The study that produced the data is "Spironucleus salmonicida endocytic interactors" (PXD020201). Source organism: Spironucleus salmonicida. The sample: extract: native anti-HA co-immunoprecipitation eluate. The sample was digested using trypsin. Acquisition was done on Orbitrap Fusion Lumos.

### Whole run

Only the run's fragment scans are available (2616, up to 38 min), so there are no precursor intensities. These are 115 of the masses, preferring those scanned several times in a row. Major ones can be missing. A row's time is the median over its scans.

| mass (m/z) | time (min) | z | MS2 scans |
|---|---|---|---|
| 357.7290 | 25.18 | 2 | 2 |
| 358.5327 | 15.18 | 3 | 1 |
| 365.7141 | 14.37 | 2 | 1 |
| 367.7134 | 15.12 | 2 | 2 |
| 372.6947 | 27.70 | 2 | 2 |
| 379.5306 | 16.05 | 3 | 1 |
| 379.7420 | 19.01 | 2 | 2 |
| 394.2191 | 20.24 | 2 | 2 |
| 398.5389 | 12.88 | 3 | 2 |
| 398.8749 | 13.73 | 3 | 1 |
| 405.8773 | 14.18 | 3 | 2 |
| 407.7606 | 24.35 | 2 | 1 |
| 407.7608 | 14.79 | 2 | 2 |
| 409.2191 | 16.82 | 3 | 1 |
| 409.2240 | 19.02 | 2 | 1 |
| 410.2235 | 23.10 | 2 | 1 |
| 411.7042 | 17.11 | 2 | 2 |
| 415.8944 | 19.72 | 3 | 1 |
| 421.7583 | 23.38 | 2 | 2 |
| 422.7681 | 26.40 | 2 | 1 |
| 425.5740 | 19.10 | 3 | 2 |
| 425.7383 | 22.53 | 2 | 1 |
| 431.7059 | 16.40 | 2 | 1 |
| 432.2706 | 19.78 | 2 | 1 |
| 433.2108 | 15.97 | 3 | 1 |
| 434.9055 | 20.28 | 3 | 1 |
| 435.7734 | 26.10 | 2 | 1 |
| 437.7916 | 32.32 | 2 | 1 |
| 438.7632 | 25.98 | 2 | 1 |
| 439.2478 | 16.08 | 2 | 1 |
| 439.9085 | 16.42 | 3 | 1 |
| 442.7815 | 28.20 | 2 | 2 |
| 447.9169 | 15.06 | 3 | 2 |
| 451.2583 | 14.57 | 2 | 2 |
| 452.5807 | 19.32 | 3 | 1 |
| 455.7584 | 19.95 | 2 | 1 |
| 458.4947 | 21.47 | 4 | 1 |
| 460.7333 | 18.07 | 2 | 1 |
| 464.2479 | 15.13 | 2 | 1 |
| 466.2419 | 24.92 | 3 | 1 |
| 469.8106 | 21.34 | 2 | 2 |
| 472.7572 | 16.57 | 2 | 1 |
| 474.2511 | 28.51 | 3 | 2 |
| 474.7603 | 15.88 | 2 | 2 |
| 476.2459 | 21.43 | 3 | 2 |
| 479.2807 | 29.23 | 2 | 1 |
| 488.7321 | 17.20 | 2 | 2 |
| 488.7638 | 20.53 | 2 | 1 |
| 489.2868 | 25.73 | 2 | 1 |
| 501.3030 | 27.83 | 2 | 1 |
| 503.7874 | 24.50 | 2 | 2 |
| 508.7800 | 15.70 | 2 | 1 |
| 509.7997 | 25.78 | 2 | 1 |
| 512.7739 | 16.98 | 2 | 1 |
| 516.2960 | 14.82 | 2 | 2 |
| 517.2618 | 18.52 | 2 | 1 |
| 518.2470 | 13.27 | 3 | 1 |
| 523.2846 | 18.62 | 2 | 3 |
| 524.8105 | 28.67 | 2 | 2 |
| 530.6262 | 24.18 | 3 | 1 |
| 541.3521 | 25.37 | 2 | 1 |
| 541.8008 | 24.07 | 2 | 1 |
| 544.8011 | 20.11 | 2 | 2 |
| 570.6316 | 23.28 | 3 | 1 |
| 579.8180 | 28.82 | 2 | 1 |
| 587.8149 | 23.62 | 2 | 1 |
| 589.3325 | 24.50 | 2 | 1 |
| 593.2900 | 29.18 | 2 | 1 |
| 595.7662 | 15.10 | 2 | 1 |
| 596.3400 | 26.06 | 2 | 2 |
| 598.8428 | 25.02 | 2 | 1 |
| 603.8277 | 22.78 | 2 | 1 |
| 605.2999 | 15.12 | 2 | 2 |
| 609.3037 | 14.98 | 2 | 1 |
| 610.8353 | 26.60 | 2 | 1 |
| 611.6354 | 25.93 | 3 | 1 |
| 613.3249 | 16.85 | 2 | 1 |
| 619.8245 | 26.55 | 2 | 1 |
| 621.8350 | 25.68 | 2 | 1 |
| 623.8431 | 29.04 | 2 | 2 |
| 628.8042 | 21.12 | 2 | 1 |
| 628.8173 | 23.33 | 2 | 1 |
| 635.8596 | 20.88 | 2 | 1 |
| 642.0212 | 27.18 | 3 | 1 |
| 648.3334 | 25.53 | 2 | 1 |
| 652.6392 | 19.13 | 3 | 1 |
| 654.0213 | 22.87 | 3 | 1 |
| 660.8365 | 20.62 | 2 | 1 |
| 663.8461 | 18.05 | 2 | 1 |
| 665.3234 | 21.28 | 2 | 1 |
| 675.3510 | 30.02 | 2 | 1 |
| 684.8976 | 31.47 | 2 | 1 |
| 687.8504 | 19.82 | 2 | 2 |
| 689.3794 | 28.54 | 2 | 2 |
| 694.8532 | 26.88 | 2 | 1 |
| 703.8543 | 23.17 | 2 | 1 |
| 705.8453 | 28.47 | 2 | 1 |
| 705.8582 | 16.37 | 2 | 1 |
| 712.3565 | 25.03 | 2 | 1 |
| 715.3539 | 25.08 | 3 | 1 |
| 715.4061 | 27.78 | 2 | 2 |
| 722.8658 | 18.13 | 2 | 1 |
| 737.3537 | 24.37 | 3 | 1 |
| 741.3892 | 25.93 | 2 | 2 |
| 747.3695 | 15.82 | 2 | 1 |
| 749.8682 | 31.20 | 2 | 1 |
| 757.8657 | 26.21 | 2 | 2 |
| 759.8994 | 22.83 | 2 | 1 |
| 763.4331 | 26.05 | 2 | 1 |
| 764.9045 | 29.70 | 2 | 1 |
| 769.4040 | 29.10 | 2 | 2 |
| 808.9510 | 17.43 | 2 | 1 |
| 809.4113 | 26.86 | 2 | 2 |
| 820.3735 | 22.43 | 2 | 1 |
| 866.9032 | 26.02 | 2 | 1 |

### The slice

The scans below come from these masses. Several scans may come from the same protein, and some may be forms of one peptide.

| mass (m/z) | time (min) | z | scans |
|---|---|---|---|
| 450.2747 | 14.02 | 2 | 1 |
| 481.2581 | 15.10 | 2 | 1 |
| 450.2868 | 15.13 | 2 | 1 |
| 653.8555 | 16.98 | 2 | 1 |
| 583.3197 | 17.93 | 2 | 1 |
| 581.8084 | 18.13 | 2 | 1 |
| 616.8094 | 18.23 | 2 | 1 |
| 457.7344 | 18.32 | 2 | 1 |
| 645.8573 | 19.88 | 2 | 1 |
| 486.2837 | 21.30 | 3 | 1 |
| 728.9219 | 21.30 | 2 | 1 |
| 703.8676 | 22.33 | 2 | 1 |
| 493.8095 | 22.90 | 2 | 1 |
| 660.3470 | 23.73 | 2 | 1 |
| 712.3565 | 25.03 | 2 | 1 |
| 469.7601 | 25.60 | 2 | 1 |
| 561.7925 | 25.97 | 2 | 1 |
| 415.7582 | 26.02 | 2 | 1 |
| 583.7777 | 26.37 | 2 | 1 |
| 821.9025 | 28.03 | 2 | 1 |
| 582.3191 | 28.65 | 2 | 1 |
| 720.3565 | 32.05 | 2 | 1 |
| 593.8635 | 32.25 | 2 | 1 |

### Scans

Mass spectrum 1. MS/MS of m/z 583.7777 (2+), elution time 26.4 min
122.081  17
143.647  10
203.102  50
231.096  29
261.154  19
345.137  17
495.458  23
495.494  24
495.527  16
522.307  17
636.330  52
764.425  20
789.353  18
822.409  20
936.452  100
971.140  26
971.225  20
Peak identities: y2 +NK = 261.154, y5 +DFI = 636.330, y6 +W = 822.409, y7 +N = 936.452, b2 +TE = 231.096, b3 +N = 345.137, a2 = 203.102
Putative peptide: TENWDFINK [99%]

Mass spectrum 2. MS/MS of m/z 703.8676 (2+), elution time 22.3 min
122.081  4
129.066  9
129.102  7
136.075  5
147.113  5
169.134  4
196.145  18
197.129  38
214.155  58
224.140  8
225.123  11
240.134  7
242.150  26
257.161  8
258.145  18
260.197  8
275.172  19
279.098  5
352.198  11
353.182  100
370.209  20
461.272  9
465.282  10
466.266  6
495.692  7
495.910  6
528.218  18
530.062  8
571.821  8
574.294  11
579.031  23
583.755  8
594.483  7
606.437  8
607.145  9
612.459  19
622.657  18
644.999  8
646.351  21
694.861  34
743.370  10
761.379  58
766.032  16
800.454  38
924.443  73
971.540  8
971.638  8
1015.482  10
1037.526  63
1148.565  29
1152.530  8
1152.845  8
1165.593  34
Peak identities: y1 +K = 147.113, y2 +Q = 275.172, y4 +SV = 461.272, y8 = 924.443, y9 +L = 1037.526, y10 +Q = 1165.593, b2 +QI = 242.150, b3 +Q = 370.209, b5 +LY = 646.351, b6 +D = 761.379, y1-18 = 129.102, y2-18 = 257.161, y2-17 = 258.145, y10-17 = 1148.565, y10-18^2 = 574.294, b2-18 = 224.140, b2-17 = 225.123, b3-18 = 352.198, b3-17 = 353.182, b4-18 = 465.282, b4-17 = 466.266, b6-18 = 743.370, b9-18 = 1015.482, a2 = 214.155, precursor-18^2 = 694.861, int YD = 279.098, immonium Y = 136.075
Putative peptide: QIQLYDANSVQK [99%]

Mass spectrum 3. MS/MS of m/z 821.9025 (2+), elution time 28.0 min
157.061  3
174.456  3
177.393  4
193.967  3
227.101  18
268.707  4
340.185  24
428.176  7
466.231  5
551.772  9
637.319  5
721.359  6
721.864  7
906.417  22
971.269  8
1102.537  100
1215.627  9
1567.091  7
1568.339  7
Peak identities: y5 = 637.319, y8 +GPD = 906.417, y10 +PV = 1102.537, y10^2 = 551.772, y11 +L = 1215.627, y13^2 +PE = 721.359, b4 = 428.176, int PE = 227.101, int PEL = 340.185, int PVGPD = 466.231, y13^2 13C = 721.864
Putative peptide: NSPELPVGPDFDEVK [90%]

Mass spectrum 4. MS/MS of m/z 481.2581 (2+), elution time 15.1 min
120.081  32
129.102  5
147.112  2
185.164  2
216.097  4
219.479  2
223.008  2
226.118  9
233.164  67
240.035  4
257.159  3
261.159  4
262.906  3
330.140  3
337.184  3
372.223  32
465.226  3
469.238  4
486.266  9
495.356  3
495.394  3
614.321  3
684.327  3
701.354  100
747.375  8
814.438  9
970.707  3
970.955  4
Peak identities: y1 +K = 147.112, y3 +PQ = 372.223, y4 +N = 486.266, y5 +Q = 614.321, y6 +S = 701.354, y7 +I = 814.438, b2 +FI = 261.159, y1-18 = 129.102, y2-18 = 257.159, y4-17 = 469.238, y6-17 = 684.327, a2 = 233.164, int SQ = 216.097, int PQ = 226.118, int SQN = 330.140, immonium F = 120.081
Putative peptide: FISQNPQK [99%]

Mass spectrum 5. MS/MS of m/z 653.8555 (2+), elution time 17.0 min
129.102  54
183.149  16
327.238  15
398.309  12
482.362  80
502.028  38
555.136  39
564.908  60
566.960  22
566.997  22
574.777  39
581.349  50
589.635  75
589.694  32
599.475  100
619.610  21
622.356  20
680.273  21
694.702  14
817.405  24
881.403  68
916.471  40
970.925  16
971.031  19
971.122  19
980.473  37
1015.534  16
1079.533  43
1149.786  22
Peak identities: y8 = 881.403, y9 +V = 980.473, y10 +V = 1079.533, b3 +KVV = 327.238, y1-18 = 129.102, y8-64 = 817.405, y9-64 = 916.471
Putative peptide: KVVVGQISDM(+15.99)SK [90%]

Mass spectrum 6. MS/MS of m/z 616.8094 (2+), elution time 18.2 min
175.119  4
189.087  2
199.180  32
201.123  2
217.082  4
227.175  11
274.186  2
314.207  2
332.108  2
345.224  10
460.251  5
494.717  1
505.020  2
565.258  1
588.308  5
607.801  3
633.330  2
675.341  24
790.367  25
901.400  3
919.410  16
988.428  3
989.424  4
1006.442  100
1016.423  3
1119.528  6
Peak identities: y1 +R = 175.119, y2 +V = 274.186, y3 +A = 345.224, y4 +D = 460.251, y5 +Q = 588.308, y6 +S = 675.341, y7 +D = 790.367, y8 +E = 919.410, y9 +S = 1006.442, y10 +L = 1119.528, b2 +LL = 227.175, b3 +S = 314.207, y8-18 = 901.400, y9-18 = 988.428, y9-17 = 989.424, y9-18^2 = 494.717, a2 = 199.180, precursor-18^2 = 607.801, int SE-28 = 189.087, int LS = 201.123, int SE = 217.082, int SED = 332.108
Putative peptide: LLSEDSQDAVR [99%]

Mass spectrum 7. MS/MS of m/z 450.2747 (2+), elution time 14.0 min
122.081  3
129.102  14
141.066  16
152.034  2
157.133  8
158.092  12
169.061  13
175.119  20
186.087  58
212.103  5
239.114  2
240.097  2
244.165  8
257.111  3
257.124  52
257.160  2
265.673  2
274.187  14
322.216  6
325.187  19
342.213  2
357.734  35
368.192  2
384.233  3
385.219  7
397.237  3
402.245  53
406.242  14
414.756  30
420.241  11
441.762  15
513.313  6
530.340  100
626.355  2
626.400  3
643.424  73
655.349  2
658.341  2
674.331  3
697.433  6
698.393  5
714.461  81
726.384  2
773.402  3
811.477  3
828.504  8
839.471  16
Peak identities: y1 +R = 175.119, y2 +V = 274.187, y3 +Q = 402.245, y4 +K = 530.340, y4^2 = 265.673, y5 +L = 643.424, y5^2 = 322.216, y6 +A = 714.461, y6^2 = 357.734, y7 +N = 828.504, y7^2 = 414.756, b2 +AN = 186.087, b3 +A = 257.124, b6 +LKQ = 626.355, y2-17 = 257.160, y3-18 = 384.233, y3-17 = 385.219, y4-17 = 513.313, y5-17 = 626.400, y6-17 = 697.433, y7-17 = 811.477, y7-17^2 = 406.242, b2-17 = 169.061, b3-18 = 239.114, b3-17 = 240.097, a2 = 158.092, precursor-17^2 = 441.762
Putative peptide: ANALKQVR [99%]

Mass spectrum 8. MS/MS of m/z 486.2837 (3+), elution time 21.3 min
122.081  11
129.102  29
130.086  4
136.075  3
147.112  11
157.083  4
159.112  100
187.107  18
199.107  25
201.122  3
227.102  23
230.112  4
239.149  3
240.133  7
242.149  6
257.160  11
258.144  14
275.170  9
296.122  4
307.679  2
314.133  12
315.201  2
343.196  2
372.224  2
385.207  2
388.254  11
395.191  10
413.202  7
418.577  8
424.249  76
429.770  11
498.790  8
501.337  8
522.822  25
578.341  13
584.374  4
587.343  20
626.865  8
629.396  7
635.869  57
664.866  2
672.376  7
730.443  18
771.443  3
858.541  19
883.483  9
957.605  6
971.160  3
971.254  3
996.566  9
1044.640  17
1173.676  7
Peak identities: y1 +K = 147.112, y2 +Q = 275.170, y3 +L = 388.254, y4 +L = 501.337, y5 +Q = 629.396, y5^2 = 315.201, y6 +T = 730.443, y7 +K = 858.541, y7^2 = 429.770, y8 +V = 957.605, y9 +S = 1044.640, y9^2 = 522.822, y10 +E = 1173.676, y10^2 = 587.343, y11^2 +P = 635.869, y11^3 = 424.249, b2 +SV = 187.107, b4 +PE = 413.202, y1-18 = 129.102, y1-17 = 130.086, y2-18 = 257.160, y2-17 = 258.144, y10-18^2 = 578.341, y11-18^2 = 626.865, b4-18 = 395.191, a2 = 159.112, a4 = 385.207, int PE-28 = 199.107, int PE = 227.102, int TQ = 230.112, int QL = 242.149, int PES-18 = 296.122, int PES = 314.133, int TQL = 343.196
Putative peptide: SVPESVKTQLLQK [99%]

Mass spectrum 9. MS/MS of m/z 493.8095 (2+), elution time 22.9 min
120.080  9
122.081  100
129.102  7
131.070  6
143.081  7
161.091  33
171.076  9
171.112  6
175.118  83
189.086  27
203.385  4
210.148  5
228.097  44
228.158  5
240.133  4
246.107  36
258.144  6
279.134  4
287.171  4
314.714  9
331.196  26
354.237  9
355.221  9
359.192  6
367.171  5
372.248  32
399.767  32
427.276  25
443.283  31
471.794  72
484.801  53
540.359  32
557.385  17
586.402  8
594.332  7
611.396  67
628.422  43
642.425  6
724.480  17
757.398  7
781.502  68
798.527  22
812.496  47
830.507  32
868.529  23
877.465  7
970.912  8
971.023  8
Peak identities: y1 +R = 175.118, y4 +LLR = 557.385, y5 +A = 628.422, y5^2 = 314.714, y7 +GL = 798.527, y7^2 = 399.767, y8^2 +S = 443.283, b2 +TS = 189.086, b3 +G = 246.107, b4 +L = 359.192, b8 = 812.496, y3-17 = 427.276, y4-17 = 540.359, y5-17 = 611.396, y6-17 = 724.480, y7-17 = 781.502, y8-17 = 868.529, b2-18 = 171.076, b3-18 = 228.097, a2 = 161.091, a4 = 331.196, precursor-18^2 = 484.801, int GL = 171.112, int SGL-18 = 240.133, int SGL = 258.144
Putative peptide: TSGLALLRR [99%]

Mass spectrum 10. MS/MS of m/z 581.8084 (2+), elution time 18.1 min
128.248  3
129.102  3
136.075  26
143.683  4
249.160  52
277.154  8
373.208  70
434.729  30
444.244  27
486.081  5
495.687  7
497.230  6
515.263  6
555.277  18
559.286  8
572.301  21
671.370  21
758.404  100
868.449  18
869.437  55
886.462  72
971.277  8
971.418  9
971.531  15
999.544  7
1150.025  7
Peak identities: y3 +PEK = 373.208, y4 +A = 444.244, y5 +Q = 572.301, y6 +V = 671.370, y7 +S = 758.404, y8 +Q = 886.462, y9 +L = 999.544, b2 +YL = 277.154, y1-18 = 129.102, y5-17 = 555.277, y8-18 = 868.449, y8-18^2 = 434.729, a2 = 249.160, immonium Y = 136.075
Putative peptide: YLQSVQAPEK [99%]

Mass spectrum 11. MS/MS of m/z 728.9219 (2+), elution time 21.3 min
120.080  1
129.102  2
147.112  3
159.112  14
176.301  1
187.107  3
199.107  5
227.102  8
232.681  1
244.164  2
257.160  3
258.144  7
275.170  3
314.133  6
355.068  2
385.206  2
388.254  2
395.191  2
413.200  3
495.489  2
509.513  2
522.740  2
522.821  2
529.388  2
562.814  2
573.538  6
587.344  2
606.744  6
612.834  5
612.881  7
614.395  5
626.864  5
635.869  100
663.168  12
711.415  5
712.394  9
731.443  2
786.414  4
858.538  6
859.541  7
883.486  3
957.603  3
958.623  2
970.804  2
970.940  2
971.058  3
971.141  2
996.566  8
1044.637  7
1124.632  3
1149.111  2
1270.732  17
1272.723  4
Same neutral mass as scan 8, at another charge and at about the same time. Recurring here: that scan's y2, y3, y7, y8, y9, y9^2, y10^2 and y11^2.
Peak identities: y1 +K = 147.112, y2 +Q = 275.170, y3 +L = 388.254, y7 = 858.538, y8 +V = 957.603, y9 +S = 1044.637, y9^2 = 522.821, y10^2 +E = 587.344, y11 +P = 1270.732, y11^2 = 635.869, b2 +SV = 187.107, b4 +PE = 413.200, y1-18 = 129.102, y2-18 = 257.160, y2-17 = 258.144, y11-18^2 = 626.864, b4-18 = 395.191, a2 = 159.112, a4 = 385.206, int PE-28 = 199.107, int PE = 227.102, int PES = 314.133, y7 13C = 859.541
Putative peptide: SVPESVKTQLLQK [99%]

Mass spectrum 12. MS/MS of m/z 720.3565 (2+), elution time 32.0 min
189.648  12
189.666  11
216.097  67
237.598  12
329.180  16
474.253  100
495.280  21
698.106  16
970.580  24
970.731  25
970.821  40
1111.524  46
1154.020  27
Peak identities: y4 = 474.253, y9 = 1111.524, b2 +TN = 216.097, b3 +L = 329.180
Putative peptide: TNLFEDFVPTEK [90%]

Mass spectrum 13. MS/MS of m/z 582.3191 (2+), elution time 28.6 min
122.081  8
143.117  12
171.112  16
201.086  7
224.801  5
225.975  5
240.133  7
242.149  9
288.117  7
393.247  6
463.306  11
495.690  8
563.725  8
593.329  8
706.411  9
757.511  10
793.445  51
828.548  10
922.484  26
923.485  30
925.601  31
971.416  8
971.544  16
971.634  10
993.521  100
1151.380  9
Peak identities: y3 +FVK = 393.247, y5 +AE = 593.329, y6 +L = 706.411, y7 +S = 793.445, y8 +E = 922.484, y9 +A = 993.521, b2 +AV = 171.112, b3 +A = 242.149, a2 = 143.117, int AE = 201.086, int AES = 288.117, y8 13C = 923.485
Putative peptide: AVAESLAEFVK [99%]

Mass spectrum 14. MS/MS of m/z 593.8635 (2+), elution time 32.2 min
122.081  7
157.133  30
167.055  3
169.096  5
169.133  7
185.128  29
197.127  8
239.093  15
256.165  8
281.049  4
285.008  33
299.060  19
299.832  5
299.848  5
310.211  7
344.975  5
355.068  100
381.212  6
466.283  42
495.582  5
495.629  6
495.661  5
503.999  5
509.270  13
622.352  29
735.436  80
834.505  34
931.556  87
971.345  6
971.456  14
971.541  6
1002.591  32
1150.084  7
Peak identities: y3 +FSK = 381.212, y4 +Q = 509.270, y5 +L = 622.352, y6 +L = 735.436, y7 +V = 834.505, y8 +P = 931.556, y8^2 = 466.283, y9 +A = 1002.591, b2 +AI = 185.128, b3 +A = 256.165, a2 = 157.133, int AP = 169.096, int PV-28 = 169.133, int PV = 197.127, int PVL = 310.211
Putative peptide: AIAPVLLQFSK [99%]

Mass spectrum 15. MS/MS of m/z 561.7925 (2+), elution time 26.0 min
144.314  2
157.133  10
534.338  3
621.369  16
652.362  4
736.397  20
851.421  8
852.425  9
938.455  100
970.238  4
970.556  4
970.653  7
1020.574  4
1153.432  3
Peak identities: y4 = 534.338, y5 +S = 621.369, y6 +D = 736.397, y7 +D = 851.421, y8 +S = 938.455, a2 = 157.133
Putative peptide: AISDDSIFVR [99%]

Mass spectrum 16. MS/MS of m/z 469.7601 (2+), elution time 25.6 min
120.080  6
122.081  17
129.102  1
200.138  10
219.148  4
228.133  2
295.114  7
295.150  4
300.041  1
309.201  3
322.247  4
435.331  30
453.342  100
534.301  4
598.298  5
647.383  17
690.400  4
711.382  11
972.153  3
Peak identities: y4 = 598.298, y5 +L = 711.382, b2 +NI = 228.133, y4-64 = 534.301, y5-64 = 647.383, a2 = 200.138
Putative peptide: NILLM(+15.99)YR [55%]

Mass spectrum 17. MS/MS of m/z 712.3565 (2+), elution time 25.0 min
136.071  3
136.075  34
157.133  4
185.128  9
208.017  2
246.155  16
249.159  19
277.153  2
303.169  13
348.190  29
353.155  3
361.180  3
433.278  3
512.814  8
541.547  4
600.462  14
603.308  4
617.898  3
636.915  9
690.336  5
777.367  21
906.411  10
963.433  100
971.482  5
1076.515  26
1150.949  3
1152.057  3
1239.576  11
Peak identities: y2 +AR = 246.155, y3 +D = 361.180, y5 +LE = 603.308, y6 +S = 690.336, y7 +S = 777.367, y8 +E = 906.411, y9 +G = 963.433, y10 +I = 1076.515, y11 +Y = 1239.576, b2 +LA = 185.128, b3 +Y = 348.190, a2 = 157.133, int YI-28 = 249.159, int YI = 277.153, immonium Y = 136.075
Putative peptide: LAYIGESSLEDAR [99%]

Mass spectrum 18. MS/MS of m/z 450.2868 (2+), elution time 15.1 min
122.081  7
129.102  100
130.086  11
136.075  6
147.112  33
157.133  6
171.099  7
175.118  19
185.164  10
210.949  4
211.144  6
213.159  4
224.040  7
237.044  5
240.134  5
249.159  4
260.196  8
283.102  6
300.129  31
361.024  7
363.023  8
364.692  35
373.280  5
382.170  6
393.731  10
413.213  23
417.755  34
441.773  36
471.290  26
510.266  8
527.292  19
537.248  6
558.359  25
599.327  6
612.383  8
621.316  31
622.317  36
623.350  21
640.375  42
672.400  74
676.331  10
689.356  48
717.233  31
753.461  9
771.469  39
Peak identities: y1 +K = 147.112, y2 +I = 260.196, y3 +I = 373.280, y5 +GQ = 558.359, y6 +N = 672.400, y7 +V = 771.469, b5 = 527.292, b6 +I = 640.375, b7 +I = 753.461, y1-18 = 129.102, y1-17 = 130.086, b2-17 = 211.144, b5-17 = 510.266, b6-17 = 623.350, a6 = 612.383, precursor-17^2 = 441.773, int NGQ = 300.129, int NGQI = 413.213
Putative peptide: KVNGQIIK [95%]

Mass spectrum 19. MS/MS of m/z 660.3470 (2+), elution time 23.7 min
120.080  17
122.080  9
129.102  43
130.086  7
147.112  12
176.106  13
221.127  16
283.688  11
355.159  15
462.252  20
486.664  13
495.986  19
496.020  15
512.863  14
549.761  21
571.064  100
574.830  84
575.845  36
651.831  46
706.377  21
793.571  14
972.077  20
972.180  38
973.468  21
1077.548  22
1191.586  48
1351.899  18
Peak identities: y1 +K = 147.112, y4 +DTV = 462.252, y6 +MI = 706.377, y9 +ELE = 1077.548, y10 +N = 1191.586, b8 = 973.468, y1-18 = 129.102, y1-17 = 130.086, b3-17 = 355.159, precursor-17^2 = 651.831
Putative peptide: KNELEMIDTVK [99%]

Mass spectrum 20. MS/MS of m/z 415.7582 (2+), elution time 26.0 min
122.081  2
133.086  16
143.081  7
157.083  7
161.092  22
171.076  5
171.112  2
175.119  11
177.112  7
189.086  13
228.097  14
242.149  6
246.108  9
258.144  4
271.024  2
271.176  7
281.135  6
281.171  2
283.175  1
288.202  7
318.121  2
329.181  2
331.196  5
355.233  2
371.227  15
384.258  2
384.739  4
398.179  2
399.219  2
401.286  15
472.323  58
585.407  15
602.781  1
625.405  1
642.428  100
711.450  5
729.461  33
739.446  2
Relative to scan 9, the neutral mass is about 156.10 Da lighter. Shared peaks include scan 9's b2, b3 and y1. Moved by the same mass: scan 9's y4 to 401.286 (y3 here), y5 to 472.323 (y4 here), y7 to 642.428 (y6 here).
Peak identities: y1 +R = 175.119, y2 +L = 288.202, y3 +L = 401.286, y4 +A = 472.323, y5 +L = 585.407, y6 +G = 642.428, y7 +S = 729.461, b2 +TS = 189.086, b3 +G = 246.108, y2-17 = 271.176, y3-17 = 384.258, y6-17 = 625.405, y7-18 = 711.450, b2-18 = 171.076, b3-18 = 228.097, a2 = 161.092, int GL = 171.112, int GLA = 242.149, int SGL = 258.144, int SGLA = 329.181, int GLAL = 355.233
Putative peptide: TSGLALLR [99%]

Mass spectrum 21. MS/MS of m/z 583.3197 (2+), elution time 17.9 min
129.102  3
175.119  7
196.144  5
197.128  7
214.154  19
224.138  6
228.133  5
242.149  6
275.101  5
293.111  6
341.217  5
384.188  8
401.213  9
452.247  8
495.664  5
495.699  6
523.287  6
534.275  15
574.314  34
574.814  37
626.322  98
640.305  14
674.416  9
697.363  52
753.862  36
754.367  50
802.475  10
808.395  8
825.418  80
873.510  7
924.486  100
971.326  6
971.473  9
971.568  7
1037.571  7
Peak identities: y1 +R = 175.119, y3 +PE = 401.213, y5 +PQ = 626.322, y6 +A = 697.363, y7 +Q = 825.418, y8 +V = 924.486, y9 +I = 1037.571, b2 +QI = 242.149, b3 +V = 341.217, y3-17 = 384.188, y7-17 = 808.395, b2-18 = 224.138, b4-17 = 452.247, b5-17 = 523.287, a2 = 214.154, precursor-18^2 = 574.314, int VQ = 228.133, precursor-18^2 13C = 574.814
Putative peptide: QIVQAPQPER [99%]

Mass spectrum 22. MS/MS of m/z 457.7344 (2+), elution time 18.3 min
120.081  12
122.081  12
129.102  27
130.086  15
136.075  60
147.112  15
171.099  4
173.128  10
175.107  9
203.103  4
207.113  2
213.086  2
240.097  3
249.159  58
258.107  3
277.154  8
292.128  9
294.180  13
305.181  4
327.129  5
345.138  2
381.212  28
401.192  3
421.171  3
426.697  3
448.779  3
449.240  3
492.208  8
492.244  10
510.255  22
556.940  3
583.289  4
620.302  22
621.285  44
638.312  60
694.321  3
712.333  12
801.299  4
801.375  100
Peak identities: y1 +K = 147.112, y2 +F = 294.180, y3 +S = 381.212, y4 +E = 510.255, y5 +Q = 638.312, y6 +Y = 801.375, y6^2 = 401.192, b2 +IY = 277.154, b5 +QES = 621.285, y1-18 = 129.102, y1-17 = 130.086, y4-18 = 492.244, y5-18 = 620.302, a2 = 249.159, int QE-18 = 240.097, int QE = 258.107, int YQ = 292.128, int QES-18 = 327.129, int QES = 345.138, int YQE = 421.171, int QESF = 492.208, immonium F = 120.081, immonium Y = 136.075
Putative peptide: IYQESFK [90%] / LYQESFK [5%]
Leucine and isoleucine cannot be told apart here.

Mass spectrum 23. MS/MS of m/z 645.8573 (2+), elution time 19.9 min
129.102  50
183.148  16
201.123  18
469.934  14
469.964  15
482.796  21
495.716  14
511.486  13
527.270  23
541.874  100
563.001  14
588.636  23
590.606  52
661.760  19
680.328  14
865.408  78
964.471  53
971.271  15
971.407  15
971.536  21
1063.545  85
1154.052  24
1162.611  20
Against scan 5, this peptide measures about 16.00 Da lighter. Moved by the same mass: scan 5's y8 to 865.408, y9 to 964.471, y10 to 1063.545.
Peak identities: y6 = 680.328, y8 +GQ = 865.408, y9 +V = 964.471, y10 +V = 1063.545, y11 +V = 1162.611, y1-18 = 129.102
Putative peptide: KVVVGQISDMSK [90%]

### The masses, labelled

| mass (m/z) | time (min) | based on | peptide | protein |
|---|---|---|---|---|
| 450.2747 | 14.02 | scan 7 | ANALKQVR | Serine/threonine-protein phosphatase 2A (V6LX20) |
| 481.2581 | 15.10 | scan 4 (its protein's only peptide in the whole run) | FISQNPQK | Uncharacterized protein (V6LV79) (rests on one peptide) |
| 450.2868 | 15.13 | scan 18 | KVNGQIIK | Coatomer beta subunit (V6M0Y7) |
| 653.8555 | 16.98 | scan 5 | KVVVGQISDM(+15.99)SK | Serine/threonine-protein phosphatase 2A (V6LX20) |
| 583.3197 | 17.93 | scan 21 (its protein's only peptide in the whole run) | QIVQAPQPER | Ribosomal protein S10 (V6LPD7) (rests on one peptide) |
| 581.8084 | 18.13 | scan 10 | YLQSVQAPEK | Serine/threonine-protein phosphatase 2A (V6LX20) |
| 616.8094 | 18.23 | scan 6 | LLSEDSQDAVR | Serine/threonine-protein phosphatase 2A (V6LX20) |
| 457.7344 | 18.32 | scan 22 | IYQESFK | CH-like domain-containing protein (V6LGC7) |
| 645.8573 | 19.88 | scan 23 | KVVVGQISDMSK | Serine/threonine-protein phosphatase 2A (V6LX20) |
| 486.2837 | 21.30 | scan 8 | SVPESVKTQLLQK | Serine/threonine-protein phosphatase 2A (V6LX20) |
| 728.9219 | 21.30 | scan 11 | SVPESVKTQLLQK | Serine/threonine-protein phosphatase 2A (V6LX20) |
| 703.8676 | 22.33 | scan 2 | QIQLYDANSVQK | CH-like domain-containing protein (V6LGC7) |
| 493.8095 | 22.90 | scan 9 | TSGLALLRR | Serine/threonine-protein phosphatase 2A (V6LX20) |
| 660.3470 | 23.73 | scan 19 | KNELEMIDTVK | Coatomer beta subunit (V6M0Y7) |
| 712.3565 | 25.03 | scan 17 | LAYIGESSLEDAR | Intraflagellar transport protein 172 (V6LNU0) |
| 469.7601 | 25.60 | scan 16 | NILLM(+15.99)YR (uncertain) | Intraflagellar transport protein 172 (V6LNU0), if the peptide is right |
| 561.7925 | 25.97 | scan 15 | AISDDSIFVR | Serine/threonine-protein phosphatase 2A (V6LX20) |
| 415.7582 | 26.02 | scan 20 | TSGLALLR | Serine/threonine-protein phosphatase 2A (V6LX20) |
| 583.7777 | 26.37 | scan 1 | TENWDFINK | CH-like domain-containing protein (V6LGC7) |
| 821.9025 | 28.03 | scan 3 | NSPELPVGPDFDEVK | Serine/threonine-protein phosphatase 2A (V6LX20) |
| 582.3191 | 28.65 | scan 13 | AVAESLAEFVK | Serine/threonine-protein phosphatase 2A (V6LX20) |
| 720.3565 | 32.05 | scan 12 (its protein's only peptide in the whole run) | TNLFEDFVPTEK | 23S rRNA (Uracil-5-)-methyltransferase RumA (V6LVR0) (rests on one peptide) |
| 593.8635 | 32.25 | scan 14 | AIAPVLLQFSK | Serine/threonine-protein phosphatase 2A (V6LX20) |

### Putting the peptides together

- Scans 1, 2 and 22: 3 peptides of CH-like domain-containing protein (SS50377_16652, V6LGC7). These scans cover residues 44-55, 57-65 and 152-158 of its 768 residues.
- Scans 3, 5, 6, 7, 8, 9, 10, 11, 13, 14, 15, 20 and 23: 11 peptides of Serine/threonine-protein phosphatase 2A (SS50377_10370, V6LX20). These scans cover residues 129-147, 149-156, 169-179, 196-206, 212-222, 324-338, 386-395, 533-544 and 602-614 of its 638 residues.
- Scans 18 and 19: 2 peptides of Coatomer beta subunit (SS50377_13149, V6M0Y7). These scans cover residues 20-30 and 790-797 of its 850 residues.